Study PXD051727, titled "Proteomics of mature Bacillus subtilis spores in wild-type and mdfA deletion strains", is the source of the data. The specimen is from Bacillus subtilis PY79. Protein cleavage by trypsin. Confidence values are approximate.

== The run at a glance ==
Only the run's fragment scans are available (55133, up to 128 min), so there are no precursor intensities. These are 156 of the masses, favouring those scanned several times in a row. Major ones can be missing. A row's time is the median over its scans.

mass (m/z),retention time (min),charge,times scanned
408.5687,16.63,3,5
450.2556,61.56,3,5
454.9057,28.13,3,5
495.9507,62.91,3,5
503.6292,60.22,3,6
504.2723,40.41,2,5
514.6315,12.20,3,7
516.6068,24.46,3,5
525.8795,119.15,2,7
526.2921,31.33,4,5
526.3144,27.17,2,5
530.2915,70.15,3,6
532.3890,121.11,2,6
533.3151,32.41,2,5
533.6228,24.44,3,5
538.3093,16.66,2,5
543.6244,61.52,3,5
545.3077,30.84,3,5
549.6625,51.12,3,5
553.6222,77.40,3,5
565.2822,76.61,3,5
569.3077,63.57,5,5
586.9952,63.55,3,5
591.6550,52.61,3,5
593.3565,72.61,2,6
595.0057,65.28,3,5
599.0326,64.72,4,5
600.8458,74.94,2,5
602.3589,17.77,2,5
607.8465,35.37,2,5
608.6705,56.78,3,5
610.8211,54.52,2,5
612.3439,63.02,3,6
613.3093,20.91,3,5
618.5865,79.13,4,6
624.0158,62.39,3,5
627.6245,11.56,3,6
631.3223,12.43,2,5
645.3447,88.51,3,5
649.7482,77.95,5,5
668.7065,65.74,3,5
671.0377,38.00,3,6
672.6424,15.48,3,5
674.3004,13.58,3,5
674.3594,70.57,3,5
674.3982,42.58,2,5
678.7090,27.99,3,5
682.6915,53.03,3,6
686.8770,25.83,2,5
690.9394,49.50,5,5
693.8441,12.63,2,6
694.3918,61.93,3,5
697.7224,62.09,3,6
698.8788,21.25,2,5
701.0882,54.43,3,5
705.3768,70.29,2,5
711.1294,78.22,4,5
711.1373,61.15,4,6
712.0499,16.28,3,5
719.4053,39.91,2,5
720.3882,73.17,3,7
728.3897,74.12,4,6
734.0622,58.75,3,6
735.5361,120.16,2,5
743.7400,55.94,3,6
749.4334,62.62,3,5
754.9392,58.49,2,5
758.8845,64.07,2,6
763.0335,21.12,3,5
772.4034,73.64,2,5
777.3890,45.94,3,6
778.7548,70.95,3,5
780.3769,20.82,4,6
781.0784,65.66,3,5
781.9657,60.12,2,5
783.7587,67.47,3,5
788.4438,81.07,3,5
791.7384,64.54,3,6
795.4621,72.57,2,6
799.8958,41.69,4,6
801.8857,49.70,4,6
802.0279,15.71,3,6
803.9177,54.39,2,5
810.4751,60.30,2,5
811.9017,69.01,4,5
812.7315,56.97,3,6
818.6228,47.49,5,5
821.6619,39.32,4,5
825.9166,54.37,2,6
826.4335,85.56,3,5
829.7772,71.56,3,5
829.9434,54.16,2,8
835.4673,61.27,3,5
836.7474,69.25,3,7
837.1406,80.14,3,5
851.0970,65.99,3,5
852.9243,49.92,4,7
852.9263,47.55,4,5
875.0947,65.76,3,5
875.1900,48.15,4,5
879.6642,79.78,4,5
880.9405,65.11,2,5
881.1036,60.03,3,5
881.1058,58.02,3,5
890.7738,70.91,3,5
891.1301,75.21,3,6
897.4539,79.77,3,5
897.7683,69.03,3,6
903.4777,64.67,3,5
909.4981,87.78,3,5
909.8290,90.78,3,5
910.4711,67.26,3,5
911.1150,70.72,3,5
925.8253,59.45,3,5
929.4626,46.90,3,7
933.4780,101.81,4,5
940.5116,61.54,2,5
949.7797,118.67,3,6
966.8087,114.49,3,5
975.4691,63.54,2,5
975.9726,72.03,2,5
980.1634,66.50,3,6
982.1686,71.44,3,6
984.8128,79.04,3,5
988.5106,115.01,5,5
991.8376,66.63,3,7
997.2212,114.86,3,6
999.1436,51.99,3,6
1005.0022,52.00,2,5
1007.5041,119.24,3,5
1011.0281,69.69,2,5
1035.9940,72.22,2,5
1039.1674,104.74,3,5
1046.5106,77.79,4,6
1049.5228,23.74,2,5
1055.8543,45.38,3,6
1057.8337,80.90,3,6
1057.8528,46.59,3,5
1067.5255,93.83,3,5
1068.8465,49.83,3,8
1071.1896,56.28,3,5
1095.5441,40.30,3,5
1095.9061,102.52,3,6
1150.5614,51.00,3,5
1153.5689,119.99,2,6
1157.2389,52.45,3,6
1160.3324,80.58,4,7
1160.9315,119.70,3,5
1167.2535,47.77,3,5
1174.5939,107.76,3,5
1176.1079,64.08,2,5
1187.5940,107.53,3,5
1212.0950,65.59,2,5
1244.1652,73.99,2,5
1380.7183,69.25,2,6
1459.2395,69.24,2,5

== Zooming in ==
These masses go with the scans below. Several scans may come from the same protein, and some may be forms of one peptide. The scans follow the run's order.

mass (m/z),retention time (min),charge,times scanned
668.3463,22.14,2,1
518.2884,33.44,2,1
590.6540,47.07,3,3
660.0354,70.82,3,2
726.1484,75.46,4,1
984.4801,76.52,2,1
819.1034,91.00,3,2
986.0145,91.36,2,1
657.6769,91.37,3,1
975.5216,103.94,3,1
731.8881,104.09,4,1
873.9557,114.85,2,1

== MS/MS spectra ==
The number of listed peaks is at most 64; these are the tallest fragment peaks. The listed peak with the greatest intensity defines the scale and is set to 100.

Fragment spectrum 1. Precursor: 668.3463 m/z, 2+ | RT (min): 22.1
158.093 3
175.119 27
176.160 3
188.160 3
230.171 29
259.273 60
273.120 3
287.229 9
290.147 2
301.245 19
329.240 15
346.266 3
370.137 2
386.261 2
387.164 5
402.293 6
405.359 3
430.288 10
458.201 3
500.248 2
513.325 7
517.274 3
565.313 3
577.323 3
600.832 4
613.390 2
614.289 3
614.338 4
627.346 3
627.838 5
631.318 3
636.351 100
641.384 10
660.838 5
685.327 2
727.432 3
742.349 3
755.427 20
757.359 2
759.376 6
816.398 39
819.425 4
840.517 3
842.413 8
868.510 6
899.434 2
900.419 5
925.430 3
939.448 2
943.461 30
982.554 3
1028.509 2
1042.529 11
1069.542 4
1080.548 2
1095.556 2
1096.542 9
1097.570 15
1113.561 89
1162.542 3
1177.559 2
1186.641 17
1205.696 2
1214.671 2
Peptide: (+229.16)-VTM(+15.99)QNLNDR (prob. 0.99)
Protein: Keratin, type I cytoskeletal 10 (KRT10, P13645, Homo sapiens) (or a close relative), a common contaminant
Labelled peaks:
m/z 175.12: y1
m/z 290.15: y2
m/z 517.27: y4
m/z 631.32: y5
m/z 759.38: y6
m/z 329.24: b1
m/z 430.29: b2
m/z 577.32: b3
m/z 819.43: b5
m/z 158.09: y1-NH3
m/z 273.12: y2-NH3
m/z 387.16: y3-NH3
m/z 500.25: y4-NH3
m/z 614.29: y5-NH3
m/z 742.35: y6-NH3
m/z 842.41: y7-CH4SO
m/z 943.46: y8-CH4SO
m/z 513.33: b3-CH4SO
m/z 641.38: b4-CH4SO
m/z 755.43: b5-CH4SO
m/z 868.51: b6-CH4SO
m/z 982.55: b7-CH4SO
m/z 301.25: a1
m/z 402.29: a2
m/z 636.35: prec-CH4SO²⁺
m/z 230.17: cleaved tag

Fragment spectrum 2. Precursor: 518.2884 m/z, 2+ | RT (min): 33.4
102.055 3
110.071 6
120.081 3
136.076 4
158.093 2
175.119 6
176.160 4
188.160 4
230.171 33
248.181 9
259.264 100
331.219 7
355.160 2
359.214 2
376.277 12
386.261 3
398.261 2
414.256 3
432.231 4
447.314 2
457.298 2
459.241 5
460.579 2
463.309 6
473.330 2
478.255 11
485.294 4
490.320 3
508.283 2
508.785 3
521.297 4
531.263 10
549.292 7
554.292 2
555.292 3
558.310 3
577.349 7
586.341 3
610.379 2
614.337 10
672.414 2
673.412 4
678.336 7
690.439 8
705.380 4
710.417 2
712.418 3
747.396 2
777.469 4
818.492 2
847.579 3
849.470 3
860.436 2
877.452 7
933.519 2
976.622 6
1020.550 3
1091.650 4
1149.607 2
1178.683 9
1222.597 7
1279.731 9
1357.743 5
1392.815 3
Peptide: (+229.16)-NDVFVGR (prob. 0.45); alternatively anything else (prob. 0.55)
Protein: Aspartate-semialdehyde dehydrogenase (asd, Q04797), if the peptide is right
Labelled peaks:
m/z 175.12: y1
m/z 577.35: y5
m/z 459.24: b2
m/z 558.31: b3
m/z 705.38: b4
m/z 158.09: y1-NH3
m/z 120.08: immonium F
m/z 230.17: cleaved tag

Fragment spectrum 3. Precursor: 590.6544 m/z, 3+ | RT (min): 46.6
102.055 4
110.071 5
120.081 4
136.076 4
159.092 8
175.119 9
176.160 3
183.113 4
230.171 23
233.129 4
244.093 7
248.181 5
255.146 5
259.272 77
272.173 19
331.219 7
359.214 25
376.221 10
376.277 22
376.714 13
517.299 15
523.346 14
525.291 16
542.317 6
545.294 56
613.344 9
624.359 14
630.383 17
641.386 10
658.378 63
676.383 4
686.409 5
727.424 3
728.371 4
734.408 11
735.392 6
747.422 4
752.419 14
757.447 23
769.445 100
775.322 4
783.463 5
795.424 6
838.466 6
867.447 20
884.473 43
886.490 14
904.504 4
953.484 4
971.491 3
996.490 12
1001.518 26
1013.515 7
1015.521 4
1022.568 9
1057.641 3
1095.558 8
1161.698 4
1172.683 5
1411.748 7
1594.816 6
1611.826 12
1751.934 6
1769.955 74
Peptide: (+229.16)-EWIVEN(+0.98)QVNRPR (prob. 0.99)
Protein: Ketol-acid reductoisomerase (NADP(+)) (ilvC, P37253)
Labelled peaks:
m/z 175.12: y1
m/z 272.17: y2
m/z 542.32: y4
m/z 641.39: y5
m/z 769.45: y6
m/z 884.47: y7
m/z 1013.52: y8
m/z 613.34: y10²⁺
m/z 1411.75: y11
m/z 359.21: b1
m/z 545.29: b2
m/z 658.38: b3
m/z 757.45: b4
m/z 886.49: b5
m/z 1001.52: b6
m/z 255.15: y2-NH3
m/z 525.29: y4-NH3
m/z 624.36: y5-NH3
m/z 752.42: y6-NH3
m/z 376.71: y6-NH3²⁺
m/z 867.45: y7-NH3
m/z 996.49: y8-NH3
m/z 1095.56: y9-NH3
m/z 331.22: a1
m/z 517.30: a2
m/z 630.38: a3
m/z 1769.96: prec
m/z 244.09: int N(+0.98)Q
m/z 102.06: immonium E
m/z 159.09: immonium W
m/z 230.17: cleaved tag

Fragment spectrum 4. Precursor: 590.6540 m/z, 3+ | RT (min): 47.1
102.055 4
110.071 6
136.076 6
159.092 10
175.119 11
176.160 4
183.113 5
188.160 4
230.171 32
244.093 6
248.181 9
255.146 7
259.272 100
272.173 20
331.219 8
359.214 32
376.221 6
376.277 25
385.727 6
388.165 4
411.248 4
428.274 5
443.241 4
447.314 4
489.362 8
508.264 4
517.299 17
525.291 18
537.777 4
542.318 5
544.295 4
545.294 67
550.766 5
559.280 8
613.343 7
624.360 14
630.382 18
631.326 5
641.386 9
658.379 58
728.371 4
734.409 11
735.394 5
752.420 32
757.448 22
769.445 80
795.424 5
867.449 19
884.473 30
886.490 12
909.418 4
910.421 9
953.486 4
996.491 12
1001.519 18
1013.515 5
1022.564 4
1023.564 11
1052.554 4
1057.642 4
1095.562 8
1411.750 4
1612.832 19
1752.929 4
Same precursor as scan 3. Recurring here: scan 3's y2, y4, y5, y6, y7, y8, y10²⁺ and y11.
Peptide: (+229.16)-EWIVEN(+0.98)QVNRPR (prob. 0.99)
Protein: Ketol-acid reductoisomerase (NADP(+)) (ilvC, P37253)
Labelled peaks:
m/z 175.12: y1
m/z 272.17: y2
m/z 428.27: y3
m/z 542.32: y4
m/z 641.39: y5
m/z 769.45: y6
m/z 884.47: y7
m/z 1013.52: y8
m/z 613.34: y10²⁺
m/z 1411.75: y11
m/z 359.21: b1
m/z 545.29: b2
m/z 658.38: b3
m/z 757.45: b4
m/z 886.49: b5
m/z 1001.52: b6
m/z 255.15: y2-NH3
m/z 411.25: y3-NH3
m/z 525.29: y4-NH3
m/z 624.36: y5-NH3
m/z 752.42: y6-NH3
m/z 867.45: y7-NH3
m/z 996.49: y8-NH3
m/z 1095.56: y9-NH3
m/z 331.22: a1
m/z 517.30: a2
m/z 630.38: a3
m/z 244.09: int N(+0.98)Q
m/z 102.06: immonium E
m/z 159.09: immonium W
m/z 230.17: cleaved tag

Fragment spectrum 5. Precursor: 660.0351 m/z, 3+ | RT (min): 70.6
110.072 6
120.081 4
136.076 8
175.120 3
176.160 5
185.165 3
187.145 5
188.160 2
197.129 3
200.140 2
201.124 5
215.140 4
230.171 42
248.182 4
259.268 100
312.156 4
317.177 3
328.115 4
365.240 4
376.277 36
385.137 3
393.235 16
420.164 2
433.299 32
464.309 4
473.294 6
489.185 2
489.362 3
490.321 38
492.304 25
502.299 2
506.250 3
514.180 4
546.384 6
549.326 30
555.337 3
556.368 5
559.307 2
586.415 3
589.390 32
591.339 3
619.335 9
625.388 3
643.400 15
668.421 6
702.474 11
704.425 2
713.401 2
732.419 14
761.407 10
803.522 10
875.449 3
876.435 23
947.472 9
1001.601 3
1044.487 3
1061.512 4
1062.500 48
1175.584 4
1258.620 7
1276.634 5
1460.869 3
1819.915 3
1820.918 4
Peptide: no reliable match

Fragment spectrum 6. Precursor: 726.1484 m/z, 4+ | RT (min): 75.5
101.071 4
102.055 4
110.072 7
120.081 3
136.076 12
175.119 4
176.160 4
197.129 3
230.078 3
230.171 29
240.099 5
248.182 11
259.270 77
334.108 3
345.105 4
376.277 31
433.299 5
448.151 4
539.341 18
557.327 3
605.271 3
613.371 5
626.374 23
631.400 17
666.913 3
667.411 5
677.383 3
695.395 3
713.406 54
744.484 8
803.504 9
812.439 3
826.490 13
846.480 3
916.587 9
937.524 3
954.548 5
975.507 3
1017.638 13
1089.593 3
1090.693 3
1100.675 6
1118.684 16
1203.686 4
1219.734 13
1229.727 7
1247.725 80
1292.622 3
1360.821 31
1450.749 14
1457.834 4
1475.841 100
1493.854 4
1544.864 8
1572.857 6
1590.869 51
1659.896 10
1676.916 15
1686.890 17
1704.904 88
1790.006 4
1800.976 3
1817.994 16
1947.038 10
Peptide: (+229.16)-SK(+229.16)ELTTEIDN(+0.98)NIEQISSYK(+229.16) at M+1 (prob. 0.90)
Protein: Keratin, type I cytoskeletal 10 (KRT10, P13645, Homo sapiens) (or a close relative), a common contaminant
Labelled peaks:
m/z 376.28: y1
m/z 539.34: y2
m/z 626.37: y3
m/z 713.41: y4
m/z 826.49: y5
m/z 954.55: y6
m/z 803.50: b3
m/z 916.59: b4
m/z 1017.64: b5
m/z 1118.68: b6
m/z 1247.73: b7
m/z 1360.82: b8
m/z 1475.84: b9
m/z 1590.87: b10
m/z 1704.90: b11
m/z 1817.99: b12
m/z 1947.04: b13
m/z 695.40: y4-H2O
m/z 937.52: y6-NH3
m/z 1100.68: b6-H2O
m/z 1229.73: b7-H2O
m/z 1457.83: b9-H2O
m/z 1572.86: b10-H2O
m/z 1686.89: b11-H2O
m/z 1800.98: b12-NH3
m/z 1090.69: a6
m/z 1219.73: a7
m/z 1676.92: a11
m/z 1790.01: a12
m/z 230.08: int N(+0.98)N
m/z 345.11: int DN(+0.98)N
m/z 101.07: immonium Q
m/z 102.06: immonium E
m/z 136.08: immonium Y
m/z 230.17: cleaved tag

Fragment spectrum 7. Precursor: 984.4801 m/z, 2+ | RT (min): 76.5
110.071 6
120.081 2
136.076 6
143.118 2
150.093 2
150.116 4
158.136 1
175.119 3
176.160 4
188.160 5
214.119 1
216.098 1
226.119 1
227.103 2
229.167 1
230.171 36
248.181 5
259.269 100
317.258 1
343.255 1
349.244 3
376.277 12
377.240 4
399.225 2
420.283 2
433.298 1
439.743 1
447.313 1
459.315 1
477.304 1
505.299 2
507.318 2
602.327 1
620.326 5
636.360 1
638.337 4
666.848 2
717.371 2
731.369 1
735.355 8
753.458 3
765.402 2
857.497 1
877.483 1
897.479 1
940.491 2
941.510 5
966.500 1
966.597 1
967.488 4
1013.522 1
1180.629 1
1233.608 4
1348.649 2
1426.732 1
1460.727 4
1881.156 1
Peptide: (+229.16)-FQDN(+0.98)GYTFEEMK(+229.16) (prob. 0.90)
Protein: Aspartate-semialdehyde dehydrogenase (asd, Q04797)
Labelled peaks:
m/z 376.28: y1
m/z 507.32: y2
m/z 636.36: y3
m/z 765.40: y4
m/z 1013.52: y6
m/z 1233.61: y8
m/z 377.24: b1
m/z 505.30: b2
m/z 620.33: b3
m/z 735.36: b4
m/z 349.24: a1
m/z 477.30: a2
m/z 120.08: immonium F
m/z 136.08: immonium Y
m/z 230.17: cleaved tag

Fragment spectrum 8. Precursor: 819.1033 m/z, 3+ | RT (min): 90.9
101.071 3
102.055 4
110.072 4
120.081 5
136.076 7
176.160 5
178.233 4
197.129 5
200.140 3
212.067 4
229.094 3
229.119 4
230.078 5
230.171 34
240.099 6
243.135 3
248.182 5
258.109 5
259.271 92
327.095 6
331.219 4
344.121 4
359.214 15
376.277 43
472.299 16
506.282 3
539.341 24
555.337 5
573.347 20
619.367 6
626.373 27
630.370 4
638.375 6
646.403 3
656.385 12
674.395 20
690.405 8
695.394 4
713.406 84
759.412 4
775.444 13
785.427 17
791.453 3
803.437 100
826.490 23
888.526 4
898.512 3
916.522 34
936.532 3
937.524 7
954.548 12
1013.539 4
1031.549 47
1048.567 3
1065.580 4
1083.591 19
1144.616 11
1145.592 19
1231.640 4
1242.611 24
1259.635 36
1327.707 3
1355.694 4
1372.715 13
Peptide: (+229.16)-ELTTEIDNNIEQISSYK(+229.16) (prob. 0.99)
Protein: Keratin, type I cytoskeletal 10 (KRT10, P13645, Homo sapiens) (or a close relative), a common contaminant
Labelled peaks:
m/z 376.28: y1
m/z 539.34: y2
m/z 626.37: y3
m/z 713.41: y4
m/z 826.49: y5
m/z 954.55: y6
m/z 1083.59: y7
m/z 359.21: b1
m/z 472.30: b2
m/z 573.35: b3
m/z 674.40: b4
m/z 803.44: b5
m/z 916.52: b6
m/z 1031.55: b7
m/z 1145.59: b8
m/z 1259.64: b9
m/z 1372.72: b10
m/z 695.39: y4-H2O
m/z 936.53: y6-H2O
m/z 937.52: y6-NH3
m/z 1065.58: y7-H2O
m/z 555.34: b3-H2O
m/z 656.39: b4-H2O
m/z 785.43: b5-H2O
m/z 898.51: b6-H2O
m/z 1013.54: b7-H2O
m/z 1242.61: b9-NH3
m/z 1355.69: b10-NH3
m/z 331.22: a1
m/z 646.40: a4
m/z 775.44: a5
m/z 888.53: a6
m/z 1231.64: a9
m/z 229.09: int NN
m/z 229.12: int ID
m/z 230.08: int DN
m/z 240.10: int EQ-H2O
m/z 243.14: int EI
m/z 258.11: int EQ
m/z 344.12: int DNN
m/z 101.07: immonium Q
m/z 102.06: immonium E
m/z 136.08: immonium Y
m/z 230.17: cleaved tag

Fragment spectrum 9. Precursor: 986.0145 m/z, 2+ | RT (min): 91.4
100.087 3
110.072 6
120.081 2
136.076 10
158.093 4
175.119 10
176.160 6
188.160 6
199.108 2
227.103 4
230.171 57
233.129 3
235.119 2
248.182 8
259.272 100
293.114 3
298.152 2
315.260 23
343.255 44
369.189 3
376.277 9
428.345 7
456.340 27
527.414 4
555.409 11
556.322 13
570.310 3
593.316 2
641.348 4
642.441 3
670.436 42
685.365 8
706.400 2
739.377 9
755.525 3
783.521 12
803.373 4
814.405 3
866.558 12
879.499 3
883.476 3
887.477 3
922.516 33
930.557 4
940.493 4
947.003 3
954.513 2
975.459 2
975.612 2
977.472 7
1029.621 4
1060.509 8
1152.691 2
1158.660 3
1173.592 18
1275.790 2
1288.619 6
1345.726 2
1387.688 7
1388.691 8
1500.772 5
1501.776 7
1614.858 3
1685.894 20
Peptide: (+229.16)-LIVDLM(+15.99)YEEGLAGM(+15.99)R (prob. 0.99)
Protein: Ketol-acid reductoisomerase (NADP(+)) (ilvC, P37253)
Labelled peaks:
m/z 175.12: y1
m/z 343.26: b1
m/z 456.34: b2
m/z 555.41: b3
m/z 670.44: b4
m/z 783.52: b5
m/z 930.56: b6
m/z 158.09: y1-NH3
m/z 556.32: y6-CH4SO
m/z 685.37: y7-CH4SO
m/z 814.41: y8-CH4SO
m/z 977.47: y9-CH4SO
m/z 866.56: b6-CH4SO
m/z 1029.62: b7-CH4SO
m/z 1158.66: b8-CH4SO
m/z 315.26: a1
m/z 428.35: a2
m/z 527.41: a3
m/z 642.44: a4
m/z 755.53: a5
m/z 136.08: immonium Y
m/z 230.17: cleaved tag

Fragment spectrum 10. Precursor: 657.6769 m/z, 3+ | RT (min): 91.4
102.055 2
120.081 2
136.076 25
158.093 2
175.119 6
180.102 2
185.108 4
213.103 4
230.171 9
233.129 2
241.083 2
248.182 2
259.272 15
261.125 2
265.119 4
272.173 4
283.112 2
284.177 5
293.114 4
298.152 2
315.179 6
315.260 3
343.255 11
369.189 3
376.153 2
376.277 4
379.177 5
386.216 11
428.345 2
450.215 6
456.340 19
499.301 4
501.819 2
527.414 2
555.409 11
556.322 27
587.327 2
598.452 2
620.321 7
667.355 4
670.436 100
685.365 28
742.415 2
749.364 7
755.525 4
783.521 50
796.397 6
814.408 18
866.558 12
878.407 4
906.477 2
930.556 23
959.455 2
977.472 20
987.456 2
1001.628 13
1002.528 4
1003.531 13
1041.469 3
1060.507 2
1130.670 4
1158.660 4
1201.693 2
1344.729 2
Same neutral mass as scan 9, in a different charge state and at about the same time. The peaks in common include that scan's b1, b2, b3, b4, b5, b6 and y1.
Peptide: (+229.16)-LIVDLM(+15.99)YEEGLAGM(+15.99)R (prob. 0.99)
Protein: Ketol-acid reductoisomerase (NADP(+)) (ilvC, P37253)
Labelled peaks:
m/z 175.12: y1
m/z 379.18: y3
m/z 450.22: y4
m/z 620.32: y6
m/z 749.36: y7
m/z 878.41: y8
m/z 1041.47: y9
m/z 343.26: b1
m/z 456.34: b2
m/z 555.41: b3
m/z 670.44: b4
m/z 783.52: b5
m/z 930.56: b6
m/z 158.09: y1-NH3
m/z 315.18: y3-CH4SO
m/z 386.22: y4-CH4SO
m/z 499.30: y5-CH4SO
m/z 556.32: y6-CH4SO
m/z 685.37: y7-CH4SO
m/z 814.41: y8-CH4SO
m/z 977.47: y9-CH4SO
m/z 866.56: b6-CH4SO
m/z 1158.66: b8-CH4SO
m/z 1344.73: b10-CH4SO
m/z 315.26: a1
m/z 428.35: a2
m/z 527.41: a3
m/z 755.53: a5
m/z 261.13: int LM(+15.99)
m/z 265.12: int YE-CO
m/z 293.11: int YE
m/z 376.15: int DLM(+15.99)
m/z 102.06: immonium E
m/z 136.08: immonium Y
m/z 230.17: cleaved tag

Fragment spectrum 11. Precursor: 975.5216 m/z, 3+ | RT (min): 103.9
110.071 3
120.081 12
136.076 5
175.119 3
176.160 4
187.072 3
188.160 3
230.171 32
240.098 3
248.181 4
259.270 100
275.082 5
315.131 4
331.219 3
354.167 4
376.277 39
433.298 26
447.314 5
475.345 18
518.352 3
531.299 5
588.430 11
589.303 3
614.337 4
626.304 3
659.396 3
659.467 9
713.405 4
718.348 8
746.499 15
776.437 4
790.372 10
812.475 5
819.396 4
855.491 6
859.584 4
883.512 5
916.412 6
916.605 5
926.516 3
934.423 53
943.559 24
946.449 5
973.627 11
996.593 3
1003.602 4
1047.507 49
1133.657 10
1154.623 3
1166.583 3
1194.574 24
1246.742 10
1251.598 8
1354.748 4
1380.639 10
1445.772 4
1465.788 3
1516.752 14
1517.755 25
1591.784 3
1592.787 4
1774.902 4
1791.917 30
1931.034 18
Peptide: (+229.16)-EETETDLFGEQAVLC(+57.02)GGLSALVK(+229.16) (prob. 0.90)
Protein: Ketol-acid reductoisomerase (NADP(+)) (ilvC, P37253)
Labelled peaks:
m/z 376.28: y1
m/z 475.35: y2
m/z 588.43: y3
m/z 659.47: y4
m/z 746.50: y5
m/z 859.58: y6
m/z 916.61: y7
m/z 973.63: y8
m/z 1133.66: y9
m/z 1246.74: y10
m/z 589.30: b3
m/z 718.35: b4
m/z 819.40: b5
m/z 934.42: b6
m/z 1047.51: b7
m/z 1194.57: b8
m/z 1251.60: b9
m/z 1380.64: b10
m/z 916.41: b6-H2O
m/z 331.22: a1
m/z 1166.58: a8
m/z 187.07: int GE
m/z 275.08: int C(+57.02)GG
m/z 315.13: int GEQ
m/z 120.08: immonium F
m/z 230.17: cleaved tag

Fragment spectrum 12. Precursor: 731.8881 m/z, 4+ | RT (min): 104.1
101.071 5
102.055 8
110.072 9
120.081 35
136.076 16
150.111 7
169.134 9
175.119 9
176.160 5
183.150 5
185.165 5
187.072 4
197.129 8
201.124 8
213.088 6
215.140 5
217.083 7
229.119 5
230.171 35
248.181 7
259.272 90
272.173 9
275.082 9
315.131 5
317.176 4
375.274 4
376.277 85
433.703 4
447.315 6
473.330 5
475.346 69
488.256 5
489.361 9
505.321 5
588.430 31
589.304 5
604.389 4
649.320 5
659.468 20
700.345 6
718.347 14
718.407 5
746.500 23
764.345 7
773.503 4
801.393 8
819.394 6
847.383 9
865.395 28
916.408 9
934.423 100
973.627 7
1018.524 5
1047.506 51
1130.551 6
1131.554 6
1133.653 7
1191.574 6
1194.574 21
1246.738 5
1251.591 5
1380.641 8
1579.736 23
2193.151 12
Same neutral mass as scan 11, at another charge and at about the same time. The peaks in common include that scan's y1, y2, y3, y4, y5, y8, y9 and y10.
Peptide: (+229.16)-EETETDLFGEQAVLC(+57.02)GGLSALVK(+229.16) (prob. 0.99)
Protein: Ketol-acid reductoisomerase (NADP(+)) (ilvC, P37253)
Labelled peaks:
m/z 376.28: y1
m/z 475.35: y2
m/z 588.43: y3
m/z 659.47: y4
m/z 746.50: y5
m/z 973.63: y8
m/z 1133.65: y9
m/z 1246.74: y10
m/z 488.26: b2
m/z 589.30: b3
m/z 718.35: b4
m/z 819.39: b5
m/z 934.42: b6
m/z 1047.51: b7
m/z 1194.57: b8
m/z 1251.59: b9
m/z 1380.64: b10
m/z 1579.74: b12
m/z 916.41: b6-H2O
m/z 187.07: int GE
m/z 201.12: int LS
m/z 217.08: int TD
m/z 229.12: int DL
m/z 275.08: int C(+57.02)GG
m/z 315.13: int GEQ
m/z 101.07: immonium Q
m/z 102.06: immonium E
m/z 120.08: immonium F
m/z 230.17: cleaved tag

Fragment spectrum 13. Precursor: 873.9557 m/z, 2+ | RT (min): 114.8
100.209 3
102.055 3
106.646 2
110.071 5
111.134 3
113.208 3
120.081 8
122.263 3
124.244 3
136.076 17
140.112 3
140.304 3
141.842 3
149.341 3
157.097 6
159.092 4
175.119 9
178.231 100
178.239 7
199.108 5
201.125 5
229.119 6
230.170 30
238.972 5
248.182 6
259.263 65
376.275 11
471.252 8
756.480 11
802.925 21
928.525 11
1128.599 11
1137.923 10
Peptide: unknown

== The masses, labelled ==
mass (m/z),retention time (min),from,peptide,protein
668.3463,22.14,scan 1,(+229.16)-VTM(+15.99)QNLNDR,"KRT10 of Homo sapiens (or a close relative), a contaminant"
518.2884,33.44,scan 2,(+229.16)-NDVFVGR (only a guess),"asd, if the peptide is right"
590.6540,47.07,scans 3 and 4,(+229.16)-EWIVEN(+0.98)QVNRPR,ilvC
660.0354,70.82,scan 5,unlabelled,-
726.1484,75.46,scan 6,(+229.16)-SK(+229.16)ELTTEIDN(+0.98)NIEQISSYK(+229.16) at M+1,"KRT10 of Homo sapiens (or a close relative), a contaminant"
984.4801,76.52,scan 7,(+229.16)-FQDN(+0.98)GYTFEEMK(+229.16),asd
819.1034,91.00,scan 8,(+229.16)-ELTTEIDNNIEQISSYK(+229.16),"KRT10 of Homo sapiens (or a close relative), a contaminant"
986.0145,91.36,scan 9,(+229.16)-LIVDLM(+15.99)YEEGLAGM(+15.99)R,ilvC
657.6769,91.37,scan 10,(+229.16)-LIVDLM(+15.99)YEEGLAGM(+15.99)R,ilvC
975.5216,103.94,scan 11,(+229.16)-EETETDLFGEQAVLC(+57.02)GGLSALVK(+229.16),ilvC
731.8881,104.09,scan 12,(+229.16)-EETETDLFGEQAVLC(+57.02)GGLSALVK(+229.16),ilvC
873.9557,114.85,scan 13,unlabelled,-

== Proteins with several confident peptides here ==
- Scans 1, 6 and 8: 3 peptides of Keratin, type I cytoskeletal 10 (KRT10, P13645, Homo sapiens), a common contaminant. These scans cover residues 148-156 and 344-362 of its 584 residues.
- Scans 3, 4, 9, 10, 11 and 12: 3 peptides of Ketol-acid reductoisomerase (NADP(+)) (ilvC, P37253). These scans cover residues 185-207, 233-247 and 289-300 of its 342 residues.